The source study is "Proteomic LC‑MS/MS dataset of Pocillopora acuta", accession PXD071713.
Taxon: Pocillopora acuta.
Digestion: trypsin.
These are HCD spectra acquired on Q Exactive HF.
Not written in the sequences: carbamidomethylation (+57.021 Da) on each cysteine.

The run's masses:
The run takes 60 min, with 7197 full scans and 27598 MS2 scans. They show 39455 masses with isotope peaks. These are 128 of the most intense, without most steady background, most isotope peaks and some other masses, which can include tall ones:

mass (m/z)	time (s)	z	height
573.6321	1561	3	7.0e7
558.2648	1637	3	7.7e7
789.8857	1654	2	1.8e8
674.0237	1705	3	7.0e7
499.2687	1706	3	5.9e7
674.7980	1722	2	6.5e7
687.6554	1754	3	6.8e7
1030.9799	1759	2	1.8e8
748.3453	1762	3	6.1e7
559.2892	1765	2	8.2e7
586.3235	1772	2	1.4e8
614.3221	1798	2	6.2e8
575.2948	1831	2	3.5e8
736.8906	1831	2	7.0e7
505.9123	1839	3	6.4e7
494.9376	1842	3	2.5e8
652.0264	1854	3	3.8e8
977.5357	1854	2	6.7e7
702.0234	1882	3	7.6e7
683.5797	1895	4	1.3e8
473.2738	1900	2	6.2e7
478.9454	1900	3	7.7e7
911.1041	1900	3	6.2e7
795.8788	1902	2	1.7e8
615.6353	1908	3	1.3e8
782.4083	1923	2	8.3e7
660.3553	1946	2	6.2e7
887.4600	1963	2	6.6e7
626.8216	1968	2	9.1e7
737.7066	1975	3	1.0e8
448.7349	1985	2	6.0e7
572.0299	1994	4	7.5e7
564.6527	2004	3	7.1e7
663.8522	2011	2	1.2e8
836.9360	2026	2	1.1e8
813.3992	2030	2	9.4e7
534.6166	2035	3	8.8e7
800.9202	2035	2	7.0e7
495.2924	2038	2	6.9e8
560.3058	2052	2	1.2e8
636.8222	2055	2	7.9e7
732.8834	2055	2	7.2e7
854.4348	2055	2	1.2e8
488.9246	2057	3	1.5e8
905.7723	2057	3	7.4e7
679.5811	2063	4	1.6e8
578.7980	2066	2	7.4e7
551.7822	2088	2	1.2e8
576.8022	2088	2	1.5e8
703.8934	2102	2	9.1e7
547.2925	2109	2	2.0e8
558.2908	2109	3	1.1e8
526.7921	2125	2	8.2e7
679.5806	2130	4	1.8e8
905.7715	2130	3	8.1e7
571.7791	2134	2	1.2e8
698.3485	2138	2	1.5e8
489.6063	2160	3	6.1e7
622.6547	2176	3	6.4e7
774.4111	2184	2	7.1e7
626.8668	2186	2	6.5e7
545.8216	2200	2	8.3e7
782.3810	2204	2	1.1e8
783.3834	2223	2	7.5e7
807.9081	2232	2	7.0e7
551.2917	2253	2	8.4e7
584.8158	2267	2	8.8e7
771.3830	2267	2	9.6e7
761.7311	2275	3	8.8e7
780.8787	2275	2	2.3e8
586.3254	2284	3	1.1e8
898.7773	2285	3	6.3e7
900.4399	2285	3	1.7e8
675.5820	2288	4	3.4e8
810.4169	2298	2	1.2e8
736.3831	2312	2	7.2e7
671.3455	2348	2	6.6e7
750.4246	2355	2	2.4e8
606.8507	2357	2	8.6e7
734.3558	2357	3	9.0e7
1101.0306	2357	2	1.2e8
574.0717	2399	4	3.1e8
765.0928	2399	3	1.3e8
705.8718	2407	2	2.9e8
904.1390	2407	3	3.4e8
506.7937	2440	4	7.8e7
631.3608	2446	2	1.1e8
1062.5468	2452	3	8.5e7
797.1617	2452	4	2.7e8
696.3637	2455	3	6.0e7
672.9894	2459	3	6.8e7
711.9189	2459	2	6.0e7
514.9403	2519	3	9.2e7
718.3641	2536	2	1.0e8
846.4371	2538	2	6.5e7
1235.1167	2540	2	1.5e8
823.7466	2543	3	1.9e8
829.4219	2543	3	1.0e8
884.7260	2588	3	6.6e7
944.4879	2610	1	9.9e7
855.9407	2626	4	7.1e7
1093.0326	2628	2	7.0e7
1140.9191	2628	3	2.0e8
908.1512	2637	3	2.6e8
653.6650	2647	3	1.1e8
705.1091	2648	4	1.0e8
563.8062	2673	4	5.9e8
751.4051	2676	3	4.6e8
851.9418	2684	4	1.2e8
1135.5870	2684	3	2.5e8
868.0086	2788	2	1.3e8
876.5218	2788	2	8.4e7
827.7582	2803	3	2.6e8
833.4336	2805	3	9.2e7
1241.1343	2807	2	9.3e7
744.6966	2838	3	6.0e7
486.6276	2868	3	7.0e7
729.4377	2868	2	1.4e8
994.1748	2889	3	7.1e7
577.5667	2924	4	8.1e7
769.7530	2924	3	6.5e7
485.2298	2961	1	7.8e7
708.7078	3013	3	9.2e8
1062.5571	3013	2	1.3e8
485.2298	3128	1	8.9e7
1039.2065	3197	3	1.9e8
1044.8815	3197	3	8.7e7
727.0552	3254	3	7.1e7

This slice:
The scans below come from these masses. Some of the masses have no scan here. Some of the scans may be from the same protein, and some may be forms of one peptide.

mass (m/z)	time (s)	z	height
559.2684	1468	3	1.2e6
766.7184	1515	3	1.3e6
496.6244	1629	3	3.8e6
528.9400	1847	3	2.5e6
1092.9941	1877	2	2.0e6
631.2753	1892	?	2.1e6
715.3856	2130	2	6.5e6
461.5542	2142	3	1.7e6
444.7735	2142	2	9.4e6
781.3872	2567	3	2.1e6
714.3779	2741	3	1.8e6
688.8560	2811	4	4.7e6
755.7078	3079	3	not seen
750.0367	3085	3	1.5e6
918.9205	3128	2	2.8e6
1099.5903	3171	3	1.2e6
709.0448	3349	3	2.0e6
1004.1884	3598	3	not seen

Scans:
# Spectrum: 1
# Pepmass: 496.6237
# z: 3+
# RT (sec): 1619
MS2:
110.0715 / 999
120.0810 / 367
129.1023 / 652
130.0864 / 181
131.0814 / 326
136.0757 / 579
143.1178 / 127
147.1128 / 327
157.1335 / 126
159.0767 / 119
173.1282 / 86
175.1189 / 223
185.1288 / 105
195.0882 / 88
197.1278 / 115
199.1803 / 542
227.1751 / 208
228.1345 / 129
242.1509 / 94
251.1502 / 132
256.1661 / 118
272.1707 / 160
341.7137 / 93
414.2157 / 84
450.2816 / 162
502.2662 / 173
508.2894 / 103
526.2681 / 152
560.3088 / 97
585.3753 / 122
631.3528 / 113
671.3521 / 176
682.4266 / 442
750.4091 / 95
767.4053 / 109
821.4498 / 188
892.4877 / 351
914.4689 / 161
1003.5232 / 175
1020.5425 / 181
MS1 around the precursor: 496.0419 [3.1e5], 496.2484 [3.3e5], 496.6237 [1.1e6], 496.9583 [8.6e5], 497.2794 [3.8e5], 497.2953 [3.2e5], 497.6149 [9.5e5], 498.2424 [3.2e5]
Peak identities: {"y1+ +K": 147.11, "y3++ +FV": 197.13, "y6+ +NDK": 750.41, "y7+ +A": 821.45, "y8+ +A": 892.49, "y9+ +Q": 1020.54, "y10++ +V": 560.31, "y12++ +AA": 631.35, "b2+ +IL": 227.18, "y1-H2O+": 129.10, "y1-NH3+": 130.09, "y9-NH3+": 1003.52, "y9-NH3++": 502.27, "a2+": 199.18, "int(AAV)": 242.15, "int(LAA)": 256.17, "Imm-F": 120.08}
Putative peptide: ILAAVQAANDKFVK - secure, 99%

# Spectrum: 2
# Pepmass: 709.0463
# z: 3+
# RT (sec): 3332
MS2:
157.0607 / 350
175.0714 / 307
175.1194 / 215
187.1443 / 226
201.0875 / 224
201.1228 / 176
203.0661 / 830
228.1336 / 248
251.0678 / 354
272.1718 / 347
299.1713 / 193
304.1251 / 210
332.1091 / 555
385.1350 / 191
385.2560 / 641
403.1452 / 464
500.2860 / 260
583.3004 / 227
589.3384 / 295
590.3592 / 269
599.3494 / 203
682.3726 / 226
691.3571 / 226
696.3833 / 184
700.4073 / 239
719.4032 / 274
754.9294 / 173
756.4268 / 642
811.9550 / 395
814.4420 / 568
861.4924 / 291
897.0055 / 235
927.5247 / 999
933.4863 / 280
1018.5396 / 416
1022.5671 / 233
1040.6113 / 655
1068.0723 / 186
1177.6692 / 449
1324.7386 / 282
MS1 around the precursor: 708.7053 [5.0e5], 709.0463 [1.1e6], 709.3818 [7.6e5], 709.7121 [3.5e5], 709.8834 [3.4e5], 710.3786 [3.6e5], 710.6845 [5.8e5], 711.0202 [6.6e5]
Peak identities: {"y1+ +R": 175.12, "y2+ +P": 272.17, "y3+ +I": 385.26, "y4+ +D": 500.29, "y5+ +V": 599.35, "y7+ +NT": 814.44, "y8+ +L": 927.52, "y9+ +I": 1040.61, "y10+ +H": 1177.67, "y10++": 589.34, "y11+ +F": 1324.74, "y13++ +LA": 754.93, "y14++ +N": 811.96, "y15++ +V": 861.49, "y16++ +A": 897.01, "b2+ +SD": 203.07, "b3+ +E": 332.11, "b4+ +A": 403.15, "b4-H2O+": 385.14, "a2+": 175.07, "int(EA)": 201.09, "int(TV)": 201.12, "int(NL)": 228.13, "int(NLA)": 299.17}
Putative peptide: SDEAVNLAFHILNTVDIPR via the M+1 peak - probable, 90%

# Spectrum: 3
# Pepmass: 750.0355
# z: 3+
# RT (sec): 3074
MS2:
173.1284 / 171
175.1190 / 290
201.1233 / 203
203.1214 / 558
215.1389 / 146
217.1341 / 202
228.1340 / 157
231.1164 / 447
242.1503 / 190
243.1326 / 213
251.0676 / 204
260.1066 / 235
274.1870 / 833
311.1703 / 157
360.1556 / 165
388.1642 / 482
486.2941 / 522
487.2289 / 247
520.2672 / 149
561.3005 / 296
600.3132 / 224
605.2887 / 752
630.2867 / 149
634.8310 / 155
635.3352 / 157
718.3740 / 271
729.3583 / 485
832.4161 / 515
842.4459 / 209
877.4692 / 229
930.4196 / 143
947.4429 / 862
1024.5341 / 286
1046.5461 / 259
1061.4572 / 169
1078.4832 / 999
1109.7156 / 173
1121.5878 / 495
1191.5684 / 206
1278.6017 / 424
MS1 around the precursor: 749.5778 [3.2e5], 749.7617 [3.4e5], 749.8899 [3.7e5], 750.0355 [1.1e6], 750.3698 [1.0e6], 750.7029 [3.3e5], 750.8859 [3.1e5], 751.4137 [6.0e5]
Peak identities: {"y1+ +R": 175.12, "y2+ +V": 274.19, "y5+ +SED": 605.29, "y6+ +L": 718.37, "y7+ +N": 832.42, "y8+ +D": 947.44, "y9+ +M": 1078.48, "y10+ +L": 1191.57, "y11+ +S": 1278.60, "b2+ +VC": 260.11, "b3+ +Q": 388.16, "b4+ +V": 487.23, "b5+ +L": 600.31, "b6+ +E": 729.36, "b7+ +L": 842.45, "y8-NH3+": 930.42, "y9-NH3+": 1061.46, "int(SL-CO)": 173.13, "int(SL)": 201.12, "int(LE-CO)": 215.14, "int(QV)": 228.13, "int(LQ)": 242.15, "int(LE)": 243.13}
Putative peptide: VCQVLELQSLMDNLSEDVR - secure, 99%

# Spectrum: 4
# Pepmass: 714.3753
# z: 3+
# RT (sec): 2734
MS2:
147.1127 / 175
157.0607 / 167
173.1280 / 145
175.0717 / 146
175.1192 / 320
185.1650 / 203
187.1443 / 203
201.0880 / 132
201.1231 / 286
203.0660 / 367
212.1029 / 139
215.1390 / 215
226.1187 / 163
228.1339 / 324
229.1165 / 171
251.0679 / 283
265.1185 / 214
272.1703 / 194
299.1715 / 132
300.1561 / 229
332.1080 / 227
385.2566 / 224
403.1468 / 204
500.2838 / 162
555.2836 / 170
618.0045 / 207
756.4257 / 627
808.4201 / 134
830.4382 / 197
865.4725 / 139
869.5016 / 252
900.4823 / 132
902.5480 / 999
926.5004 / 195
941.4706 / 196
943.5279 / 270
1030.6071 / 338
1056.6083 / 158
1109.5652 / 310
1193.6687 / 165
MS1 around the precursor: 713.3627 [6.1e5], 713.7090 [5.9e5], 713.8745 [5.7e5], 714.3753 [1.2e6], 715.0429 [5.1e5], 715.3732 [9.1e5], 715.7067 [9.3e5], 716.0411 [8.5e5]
Peak identities: {"y1+ +R": 175.12, "y6+": 756.43, "y7+ +L": 869.50, "y13++": 808.42, "y15++ +AI": 900.48, "b3+ +GGL": 228.13, "b9-NH3+": 865.47, "int(LNA)": 299.17, "int(AID)": 300.16}
Putative peptide: GGLNAIDKLM(ox)QDLPELLER - probable, 90%

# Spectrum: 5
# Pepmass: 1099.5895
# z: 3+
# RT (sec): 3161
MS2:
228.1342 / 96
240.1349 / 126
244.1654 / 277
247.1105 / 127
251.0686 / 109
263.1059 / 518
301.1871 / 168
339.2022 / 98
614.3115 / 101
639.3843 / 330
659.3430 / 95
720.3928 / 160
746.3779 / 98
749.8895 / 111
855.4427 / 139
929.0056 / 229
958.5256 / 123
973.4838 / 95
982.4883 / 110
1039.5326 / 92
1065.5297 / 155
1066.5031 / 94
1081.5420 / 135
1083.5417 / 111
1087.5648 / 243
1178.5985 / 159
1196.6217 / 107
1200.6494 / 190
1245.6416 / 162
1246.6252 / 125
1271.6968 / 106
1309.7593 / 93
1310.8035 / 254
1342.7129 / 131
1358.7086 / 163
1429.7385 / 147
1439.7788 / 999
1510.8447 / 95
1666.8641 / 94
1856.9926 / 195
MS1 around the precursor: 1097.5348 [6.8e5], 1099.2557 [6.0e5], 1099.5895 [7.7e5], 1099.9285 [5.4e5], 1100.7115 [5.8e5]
Peak identities: {"y2+ +PK": 244.17, "y9+": 958.53, "y10+ +E": 1087.56, "y11+ +I": 1200.65, "y12+ +A": 1271.70, "y13+ +A": 1342.71, "y14+ +P": 1439.78, "y14++": 720.39, "b11+": 1245.64, "b12+ +L": 1358.71, "b13+ +A": 1429.74, "b17+": 1856.99, "b17++": 929.01, "b11-H2O++": 614.31, "b14-H2O++": 749.89, "int(LN)": 228.13, "int(PAA)": 240.13}
Putative peptide: LREGTQLM(ox)NSVLASLNLPAAIEDLSGQTIPK via the M+1 peak - probable, 90%

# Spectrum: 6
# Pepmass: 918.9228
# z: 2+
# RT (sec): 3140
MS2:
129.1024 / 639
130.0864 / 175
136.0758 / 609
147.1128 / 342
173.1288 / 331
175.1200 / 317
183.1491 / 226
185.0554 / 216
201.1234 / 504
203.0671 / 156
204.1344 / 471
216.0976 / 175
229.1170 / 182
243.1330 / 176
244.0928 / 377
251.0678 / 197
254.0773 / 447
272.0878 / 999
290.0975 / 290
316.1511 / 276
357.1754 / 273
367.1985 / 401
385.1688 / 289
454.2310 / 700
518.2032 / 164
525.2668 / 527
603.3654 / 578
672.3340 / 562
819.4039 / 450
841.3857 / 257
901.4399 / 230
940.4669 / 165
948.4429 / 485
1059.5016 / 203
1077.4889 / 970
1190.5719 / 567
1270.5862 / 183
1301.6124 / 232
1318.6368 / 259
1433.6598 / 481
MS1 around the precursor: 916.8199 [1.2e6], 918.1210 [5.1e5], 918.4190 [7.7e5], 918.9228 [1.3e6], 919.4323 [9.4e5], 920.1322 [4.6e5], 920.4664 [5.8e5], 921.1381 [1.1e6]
Peak identities: {"y1+ +K": 147.11, "y2+ +G": 204.13, "y3+ +Y": 367.20, "y4+ +S": 454.23, "y5+ +A": 525.27, "y6+ +F": 672.33, "y7+ +F": 819.40, "y8+ +E": 948.44, "y9+ +E": 1077.49, "y10+ +L": 1190.57, "y11+ +Q": 1318.64, "y12+ +D": 1433.66, "b2+ +DS": 203.07, "b3+ +S": 290.10, "b5+ +LD": 518.20, "y1-H2O+": 129.10, "y1-NH3+": 130.09, "y11-NH3+": 1301.61, "b2-H2O+": 185.06, "b3-H2O+": 272.09, "b4-H2O+": 385.17, "int(SL-CO)": 173.13, "int(SL)": 201.12, "int(DQ-CO)": 216.10, "int(LD)": 229.12, "int(LE)": 243.13, "int(DQ)": 244.09, "int(SLD)": 316.15, "int(LDQ)": 357.18, "Imm-Y": 136.08}
Putative peptide: DSSLDQLEEFFASYGK via the M+1 peak - secure, 99%

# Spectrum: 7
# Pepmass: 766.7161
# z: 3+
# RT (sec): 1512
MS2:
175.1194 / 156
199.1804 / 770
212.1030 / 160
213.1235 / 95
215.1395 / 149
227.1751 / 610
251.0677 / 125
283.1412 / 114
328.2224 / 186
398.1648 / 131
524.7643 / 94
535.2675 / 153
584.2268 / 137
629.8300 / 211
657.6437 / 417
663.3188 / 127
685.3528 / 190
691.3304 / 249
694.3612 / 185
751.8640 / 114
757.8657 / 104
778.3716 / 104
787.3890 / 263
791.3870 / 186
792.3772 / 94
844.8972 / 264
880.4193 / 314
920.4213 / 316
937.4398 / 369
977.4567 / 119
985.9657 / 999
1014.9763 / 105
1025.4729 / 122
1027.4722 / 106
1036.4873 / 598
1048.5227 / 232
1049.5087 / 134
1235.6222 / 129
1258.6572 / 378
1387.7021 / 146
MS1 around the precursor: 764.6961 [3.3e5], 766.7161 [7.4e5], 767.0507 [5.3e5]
Peak identities: {"y1+ +R": 175.12, "y5+": 535.27, "y6+ +Q": 663.32, "y7+ +Q": 791.39, "y8+ +E": 920.42, "y9+ +K": 1048.52, "y9++": 524.76, "y11+ +PI": 1258.66, "y11++": 629.83, "y12+ +E": 1387.70, "y12++": 694.36, "y13++ +D": 751.86, "y14++ +A": 787.39, "y15++ +D": 844.90, "y16++ +A": 880.42, "y17++ +N": 937.44, "y18++ +P": 985.97, "y18+++": 657.64, "y19++ +T": 1036.49, "y19+++": 691.33, "b2+ +LI": 227.18, "b3+ +T": 328.22, "y12-H2O++": 685.35, "y14-H2O++": 778.37, "y18-NH3++": 977.46, "y19-H2O++": 1027.47, "a2+": 199.18, "int(PN)": 212.10, "int(IT)": 215.14, "int(PNA)": 283.14, "int(PNAD)": 398.16}
Putative peptide: LITPNADADEPIKEQQMAASR - secure, 99%

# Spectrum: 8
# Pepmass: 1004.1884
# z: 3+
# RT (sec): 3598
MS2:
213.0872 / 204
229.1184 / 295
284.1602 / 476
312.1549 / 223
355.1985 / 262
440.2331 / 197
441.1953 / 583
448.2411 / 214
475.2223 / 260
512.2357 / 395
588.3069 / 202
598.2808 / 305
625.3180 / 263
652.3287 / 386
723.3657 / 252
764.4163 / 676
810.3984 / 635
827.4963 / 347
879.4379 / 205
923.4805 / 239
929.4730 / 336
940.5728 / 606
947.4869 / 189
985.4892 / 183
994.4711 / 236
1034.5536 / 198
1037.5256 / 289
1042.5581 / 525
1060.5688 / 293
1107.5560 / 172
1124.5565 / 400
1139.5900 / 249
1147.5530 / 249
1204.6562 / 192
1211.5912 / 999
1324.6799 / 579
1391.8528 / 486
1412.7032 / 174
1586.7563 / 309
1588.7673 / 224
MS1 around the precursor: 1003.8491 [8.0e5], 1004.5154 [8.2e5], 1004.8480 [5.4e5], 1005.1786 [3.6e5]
Peak identities: {"y4+": 448.24, "y6+ +GF": 652.33, "y7+ +A": 723.37, "y8+ +S": 810.40, "y9+ +L": 923.48, "y10+ +N": 1037.53, "y11+ +S": 1124.56, "y12+ +S": 1211.59, "y13+ +I": 1324.68, "b10+": 947.49, "b11+ +I": 1060.57, "b10-H2O+": 929.47, "b11-H2O+": 1042.56, "int(PD)": 213.09, "int(VE)": 229.12, "int(PDV)": 312.15, "int(PDVE)": 441.20, "int(PDVEA)": 512.24, "int(PDVEAI)": 625.32}
Putative peptide: FLSALAADGTIPDVEAIISSNLSAGFDSVK via the M+2 peak - probable, 90%

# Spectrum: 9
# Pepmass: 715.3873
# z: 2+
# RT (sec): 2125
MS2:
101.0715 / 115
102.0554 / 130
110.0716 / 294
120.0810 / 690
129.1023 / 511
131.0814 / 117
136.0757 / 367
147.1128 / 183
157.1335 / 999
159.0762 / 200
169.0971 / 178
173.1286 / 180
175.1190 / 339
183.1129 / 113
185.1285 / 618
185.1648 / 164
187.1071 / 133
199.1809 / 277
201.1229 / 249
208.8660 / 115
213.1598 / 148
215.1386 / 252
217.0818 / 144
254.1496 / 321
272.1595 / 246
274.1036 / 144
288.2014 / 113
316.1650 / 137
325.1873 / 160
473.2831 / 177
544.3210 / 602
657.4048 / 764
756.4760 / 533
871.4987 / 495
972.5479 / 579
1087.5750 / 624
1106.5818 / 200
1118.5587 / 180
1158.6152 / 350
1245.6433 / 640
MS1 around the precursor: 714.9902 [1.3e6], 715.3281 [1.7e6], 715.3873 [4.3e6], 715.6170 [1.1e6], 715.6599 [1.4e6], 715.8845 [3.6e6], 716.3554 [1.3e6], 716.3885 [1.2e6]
Peak identities: no ion series assigned
Putative peptide: unidentified

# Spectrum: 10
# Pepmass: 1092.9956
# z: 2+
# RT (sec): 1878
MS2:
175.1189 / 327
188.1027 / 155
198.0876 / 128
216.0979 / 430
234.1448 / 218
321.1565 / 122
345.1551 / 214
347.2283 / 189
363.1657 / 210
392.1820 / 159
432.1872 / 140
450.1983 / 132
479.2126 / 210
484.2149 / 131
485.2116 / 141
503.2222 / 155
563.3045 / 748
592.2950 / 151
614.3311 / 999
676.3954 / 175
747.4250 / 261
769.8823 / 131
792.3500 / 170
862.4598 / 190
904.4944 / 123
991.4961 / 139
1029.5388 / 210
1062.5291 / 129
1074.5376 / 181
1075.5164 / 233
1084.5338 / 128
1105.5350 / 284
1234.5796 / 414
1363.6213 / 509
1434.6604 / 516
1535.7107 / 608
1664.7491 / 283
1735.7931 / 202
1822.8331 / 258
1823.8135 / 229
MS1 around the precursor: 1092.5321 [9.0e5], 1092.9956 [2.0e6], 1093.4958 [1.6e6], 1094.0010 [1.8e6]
Peak identities: {"y2+ +SK": 234.14, "y3+ +L": 347.23, "y5+ +SE": 563.30, "y6+ +I": 676.40, "y7+ +A": 747.43, "y8+ +D": 862.46, "y9+ +E": 991.50, "y10+ +N": 1105.54, "y11+ +E": 1234.58, "y12+ +E": 1363.62, "y13+ +A": 1434.66, "y14+ +T": 1535.71, "y15+ +E": 1664.75, "y16+ +A": 1735.79, "y17+ +S": 1822.83, "b2+ +NT": 216.10, "b3+ +F": 363.17, "b4+ +S": 450.20, "b2-H2O+": 198.09, "b3-H2O+": 345.16, "b4-H2O+": 432.19, "b5-H2O+": 503.22, "a2+": 188.10}
Putative peptide: NTFSAETAEENEDAISELSK - secure, 99%

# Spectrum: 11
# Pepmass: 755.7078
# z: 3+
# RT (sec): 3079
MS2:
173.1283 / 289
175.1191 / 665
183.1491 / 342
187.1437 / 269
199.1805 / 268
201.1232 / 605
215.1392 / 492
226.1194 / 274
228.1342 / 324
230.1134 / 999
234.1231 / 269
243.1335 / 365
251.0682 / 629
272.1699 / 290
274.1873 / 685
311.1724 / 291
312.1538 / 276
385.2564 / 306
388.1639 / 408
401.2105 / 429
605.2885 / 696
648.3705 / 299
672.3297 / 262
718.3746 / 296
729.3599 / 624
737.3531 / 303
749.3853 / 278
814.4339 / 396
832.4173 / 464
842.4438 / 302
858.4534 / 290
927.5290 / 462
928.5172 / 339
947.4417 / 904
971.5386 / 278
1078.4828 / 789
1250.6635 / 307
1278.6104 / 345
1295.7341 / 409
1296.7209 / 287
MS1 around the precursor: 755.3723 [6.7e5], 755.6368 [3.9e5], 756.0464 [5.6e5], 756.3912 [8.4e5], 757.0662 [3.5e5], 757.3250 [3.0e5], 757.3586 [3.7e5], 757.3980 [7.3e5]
Peak identities: {"y1+ +R": 175.12, "y2+ +V": 274.19, "y5+ +SED": 605.29, "y6+ +L": 718.37, "y7+ +N": 832.42, "y8+ +D": 947.44, "b3+ +VCQ": 388.16, "b6+ +VLE": 729.36, "b7+ +L": 842.44}
Putative peptide: VCQVLELQSLM(ox)DNLSEDVR via the M+1 peak - secure, 98%

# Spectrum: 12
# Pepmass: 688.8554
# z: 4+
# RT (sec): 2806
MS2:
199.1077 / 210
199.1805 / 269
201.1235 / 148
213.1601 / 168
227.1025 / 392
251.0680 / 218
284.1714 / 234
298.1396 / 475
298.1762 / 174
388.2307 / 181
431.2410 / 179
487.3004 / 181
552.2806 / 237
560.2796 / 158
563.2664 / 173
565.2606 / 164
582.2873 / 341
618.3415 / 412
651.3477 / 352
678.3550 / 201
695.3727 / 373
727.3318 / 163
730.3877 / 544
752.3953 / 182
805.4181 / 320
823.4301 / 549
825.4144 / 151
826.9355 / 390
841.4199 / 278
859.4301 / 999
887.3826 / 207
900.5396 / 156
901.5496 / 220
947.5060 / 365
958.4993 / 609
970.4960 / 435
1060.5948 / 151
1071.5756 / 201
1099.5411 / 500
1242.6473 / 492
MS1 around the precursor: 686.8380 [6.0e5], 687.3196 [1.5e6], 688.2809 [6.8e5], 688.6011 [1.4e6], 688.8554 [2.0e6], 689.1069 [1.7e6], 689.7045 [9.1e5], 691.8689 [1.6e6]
Peak identities: {"y2+ +HK": 284.17, "y3+ +F": 431.24, "y4+ +E": 560.28, "y6+ +GL": 730.39, "y7+ +E": 859.43, "y8+ +V": 958.50, "y9+ +L": 1071.58, "y11+ +GN": 1242.65, "y15++": 826.94, "b2+ +LV": 213.16, "b5+ +DSH": 552.28, "b6+ +V": 651.35, "b7+ +T": 752.40, "b8+ +A": 823.43, "b9+ +F": 970.50, "b10+ +E": 1099.54, "y7-H2O+": 841.42, "b8-H2O+": 805.42, "int(EP-CO)": 199.11, "int(VT)": 201.12, "int(EP)": 227.10, "int(PEA)": 298.14, "int(PEAIGN)": 582.29}
Putative peptide: LVDSHVTAFEPEAIGNLVEGLEFHK via the M+1 peak - probable, 90%

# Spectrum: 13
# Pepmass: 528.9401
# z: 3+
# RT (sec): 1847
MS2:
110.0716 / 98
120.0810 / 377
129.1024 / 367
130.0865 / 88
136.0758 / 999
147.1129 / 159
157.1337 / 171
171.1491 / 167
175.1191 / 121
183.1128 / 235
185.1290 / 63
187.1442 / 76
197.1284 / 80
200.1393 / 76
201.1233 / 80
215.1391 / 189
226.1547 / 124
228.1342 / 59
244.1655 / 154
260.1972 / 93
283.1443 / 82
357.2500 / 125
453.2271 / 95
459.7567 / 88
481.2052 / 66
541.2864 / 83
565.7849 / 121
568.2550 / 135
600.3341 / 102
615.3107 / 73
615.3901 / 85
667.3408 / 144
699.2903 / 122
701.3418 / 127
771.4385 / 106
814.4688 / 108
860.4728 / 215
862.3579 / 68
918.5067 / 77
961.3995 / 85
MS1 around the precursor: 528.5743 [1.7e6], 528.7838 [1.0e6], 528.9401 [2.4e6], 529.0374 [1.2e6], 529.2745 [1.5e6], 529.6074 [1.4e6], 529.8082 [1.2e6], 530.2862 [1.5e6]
Peak identities: {"y1+ +K": 147.11, "y2+ +P": 244.17, "y3+ +L": 357.25, "y7+": 771.44, "y8+ +F": 918.51, "y8++": 459.76, "y9++ +Y": 541.29, "b2+ +QV": 228.13, "y1-H2O+": 129.10, "y1-NH3+": 130.09, "y2-H2O+": 226.15, "a2+": 200.14, "Imm-F": 120.08, "Imm-Y": 136.08}
Putative peptide: QVEFYFGDKNLPK - secure, 99%

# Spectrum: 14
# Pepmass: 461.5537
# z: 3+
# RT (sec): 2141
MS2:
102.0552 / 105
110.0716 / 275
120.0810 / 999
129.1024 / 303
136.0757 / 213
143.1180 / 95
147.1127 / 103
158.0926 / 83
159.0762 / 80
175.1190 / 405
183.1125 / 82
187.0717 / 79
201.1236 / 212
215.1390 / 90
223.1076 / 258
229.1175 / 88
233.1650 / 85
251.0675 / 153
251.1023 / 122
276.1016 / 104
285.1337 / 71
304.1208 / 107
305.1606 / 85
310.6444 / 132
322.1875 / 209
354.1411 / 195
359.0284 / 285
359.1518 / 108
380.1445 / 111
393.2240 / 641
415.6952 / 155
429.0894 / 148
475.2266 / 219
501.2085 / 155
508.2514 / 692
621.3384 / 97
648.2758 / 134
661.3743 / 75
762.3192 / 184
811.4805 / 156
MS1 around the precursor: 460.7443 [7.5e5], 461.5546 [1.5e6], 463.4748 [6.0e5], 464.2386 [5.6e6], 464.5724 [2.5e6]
Peak identities: {"y1+ +R": 175.12, "y2+ +F": 322.19, "y3+ +A": 393.22, "y4+ +D": 508.25, "y5+ +L": 621.34, "b3+ +SEH": 354.14, "b4+ +F": 501.21, "b5+ +F": 648.28, "b6+ +N": 762.32, "y1-NH3+": 158.09, "y2-NH3+": 305.16, "int(DA-CO)": 159.08, "int(DA)": 187.07, "int(LD-CO)": 201.12, "int(LD)": 229.12, "int(HF)": 285.13, "Imm-E": 102.06, "Imm-H": 110.07, "Imm-F": 120.08}
Putative peptide: SEHFFNLDAFR - secure, 99%

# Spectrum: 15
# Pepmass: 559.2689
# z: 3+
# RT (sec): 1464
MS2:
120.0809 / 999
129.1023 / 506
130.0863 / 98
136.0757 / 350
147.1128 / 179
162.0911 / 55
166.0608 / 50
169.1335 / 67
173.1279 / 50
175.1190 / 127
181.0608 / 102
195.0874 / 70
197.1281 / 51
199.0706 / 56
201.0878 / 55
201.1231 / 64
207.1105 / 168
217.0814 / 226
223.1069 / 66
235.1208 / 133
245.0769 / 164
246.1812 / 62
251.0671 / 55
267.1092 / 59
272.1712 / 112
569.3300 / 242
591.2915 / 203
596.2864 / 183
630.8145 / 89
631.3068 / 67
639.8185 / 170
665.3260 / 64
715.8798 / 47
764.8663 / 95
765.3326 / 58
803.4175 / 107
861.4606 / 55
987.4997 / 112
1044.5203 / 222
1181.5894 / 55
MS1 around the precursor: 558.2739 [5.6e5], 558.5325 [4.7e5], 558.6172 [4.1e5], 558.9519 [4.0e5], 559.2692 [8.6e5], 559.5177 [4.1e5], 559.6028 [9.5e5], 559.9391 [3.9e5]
Peak identities: {"y1+ +K": 147.11, "y7+": 803.42, "y9+ +PS": 987.50, "y10+ +G": 1044.52, "y11+ +H": 1181.59, "y11++": 591.29, "y12++ +P": 639.82, "y14++ +SY": 764.87, "y1-H2O+": 129.10, "y1-NH3+": 130.09, "y12-H2O++": 630.81, "y12-NH3++": 631.31, "a2+": 207.11, "int(SL-CO)": 173.13, "int(HG)": 195.09, "int(ES-H2O)": 199.07, "int(SL)": 201.12, "int(ES)": 217.08, "int(PH)": 235.12, "Imm-F": 120.08, "Imm-Y": 136.08}
Putative peptide: FSYPHGPSPTEESLK - secure, 99%

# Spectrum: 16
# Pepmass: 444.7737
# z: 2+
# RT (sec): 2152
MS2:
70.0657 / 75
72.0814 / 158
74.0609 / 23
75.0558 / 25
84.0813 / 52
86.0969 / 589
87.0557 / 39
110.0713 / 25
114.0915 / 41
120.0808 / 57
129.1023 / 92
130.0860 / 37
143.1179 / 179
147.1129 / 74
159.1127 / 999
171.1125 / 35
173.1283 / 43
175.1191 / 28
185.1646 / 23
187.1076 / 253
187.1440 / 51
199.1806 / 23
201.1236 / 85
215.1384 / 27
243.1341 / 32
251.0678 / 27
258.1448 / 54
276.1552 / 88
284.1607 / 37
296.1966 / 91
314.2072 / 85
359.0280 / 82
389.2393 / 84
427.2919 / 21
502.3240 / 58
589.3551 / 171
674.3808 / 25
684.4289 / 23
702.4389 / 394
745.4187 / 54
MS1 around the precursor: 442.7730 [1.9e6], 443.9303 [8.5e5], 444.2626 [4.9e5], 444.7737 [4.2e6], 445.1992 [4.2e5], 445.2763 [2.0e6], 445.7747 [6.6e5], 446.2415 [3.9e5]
Peak identities: {"y1+ +K": 147.11, "y2+ +E": 276.16, "y3+ +L": 389.24, "y4+ +L": 502.32, "y5+ +S": 589.36, "y6+ +L": 702.44, "b2+ +SV": 187.11, "y1-H2O+": 129.10, "y1-NH3+": 130.09, "y2-H2O+": 258.14, "y6-H2O+": 684.43, "a2+": 159.11, "int(LS-CO)": 173.13, "int(LS)": 201.12, "int(LE-CO)": 215.14, "int(LE)": 243.13, "int(LSL-H2O)": 296.20, "int(LSL)": 314.21, "int(LSLL)": 427.29, "Imm-V": 72.08, "Imm-K-NH3": 84.08, "Imm-L/I": 86.10}
Putative peptide: SVLSLLEK - secure, 99%

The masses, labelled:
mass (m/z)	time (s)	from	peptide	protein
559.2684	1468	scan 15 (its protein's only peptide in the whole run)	FSYPHGPSPTEESLK	Complex I-B15 (A0A3M6TE55) (rests on one peptide)
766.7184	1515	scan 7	LITPNADADEPIKEQQMAASR	Caprin-1 dimerization domain-containing protein (A0A3M6U7W6)
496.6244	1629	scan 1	ILAAVQAANDKFVK	BRO1 domain-containing protein (A0AAU9WZP3)
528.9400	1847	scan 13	QVEFYFGDKNLPK	Lupus La protein (A0A3M6TJM7)
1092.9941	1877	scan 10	NTFSAETAEENEDAISELSK	BRO1 domain-containing protein (A0AAU9WZP3)
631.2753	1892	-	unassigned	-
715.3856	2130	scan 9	unassigned	-
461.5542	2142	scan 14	SEHFFNLDAFR	CUB and zona pellucida-like domain-containing protein 1 (A0AAU9XKK1)
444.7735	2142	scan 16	SVLSLLEK	Caprin-1 dimerization domain-containing protein (A0A3M6U7W6)
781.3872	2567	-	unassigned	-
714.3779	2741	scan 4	GGLNAIDKLM(ox)QDLPELLER	BRO1 domain-containing protein (A0AAU9WZP3)
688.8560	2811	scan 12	LVDSHVTAFEPEAIGNLVEGLEFHK via the M+1 peak	-
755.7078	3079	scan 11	VCQVLELQSLM(ox)DNLSEDVR via the M+1 peak	Caprin-1 dimerization domain-containing protein (A0A3M6U7W6)
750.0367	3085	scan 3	VCQVLELQSLMDNLSEDVR	Caprin-1 dimerization domain-containing protein (A0A3M6U7W6)
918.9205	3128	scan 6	DSSLDQLEEFFASYGK via the M+1 peak	Lupus La protein (A0A3M6TJM7)
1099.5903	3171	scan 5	LREGTQLM(ox)NSVLASLNLPAAIEDLSGQTIPK via the M+1 peak	BRO1 domain-containing protein (A0AAU9WZP3)
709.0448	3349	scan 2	SDEAVNLAFHILNTVDIPR via the M+1 peak	Choloylglycine hydrolase/NAAA C-terminal domain-containing protein (A0AAU9XLW7)
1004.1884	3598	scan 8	FLSALAADGTIPDVEAIISSNLSAGFDSVK via the M+2 peak	BRO1 domain-containing protein (A0AAU9WZP3)

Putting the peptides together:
- Scans 1, 4, 5, 8 and 10: 5 peptides of BRO1 domain-containing protein (PMEA_00014123, A0AAU9WZP3, Pocillopora meandrina). These scans cover residues 27-46, 385-415, 428-446, 585-614 and 627-640 of its 835 residues.
- Scans 3, 7, 11 and 16: 3 peptides of Caprin-1 dimerization domain-containing protein (pdam_00002978, A0A3M6U7W6, Pocillopora damicornis). These scans cover residues 24-31, 105-123 and 150-170 of its 389 residues.
- Scans 6 and 13: 2 peptides of Lupus La protein (pdam_00008634, A0A3M6TJM7, Pocillopora damicornis). These scans cover residues 24-36 and 125-140 of its 398 residues.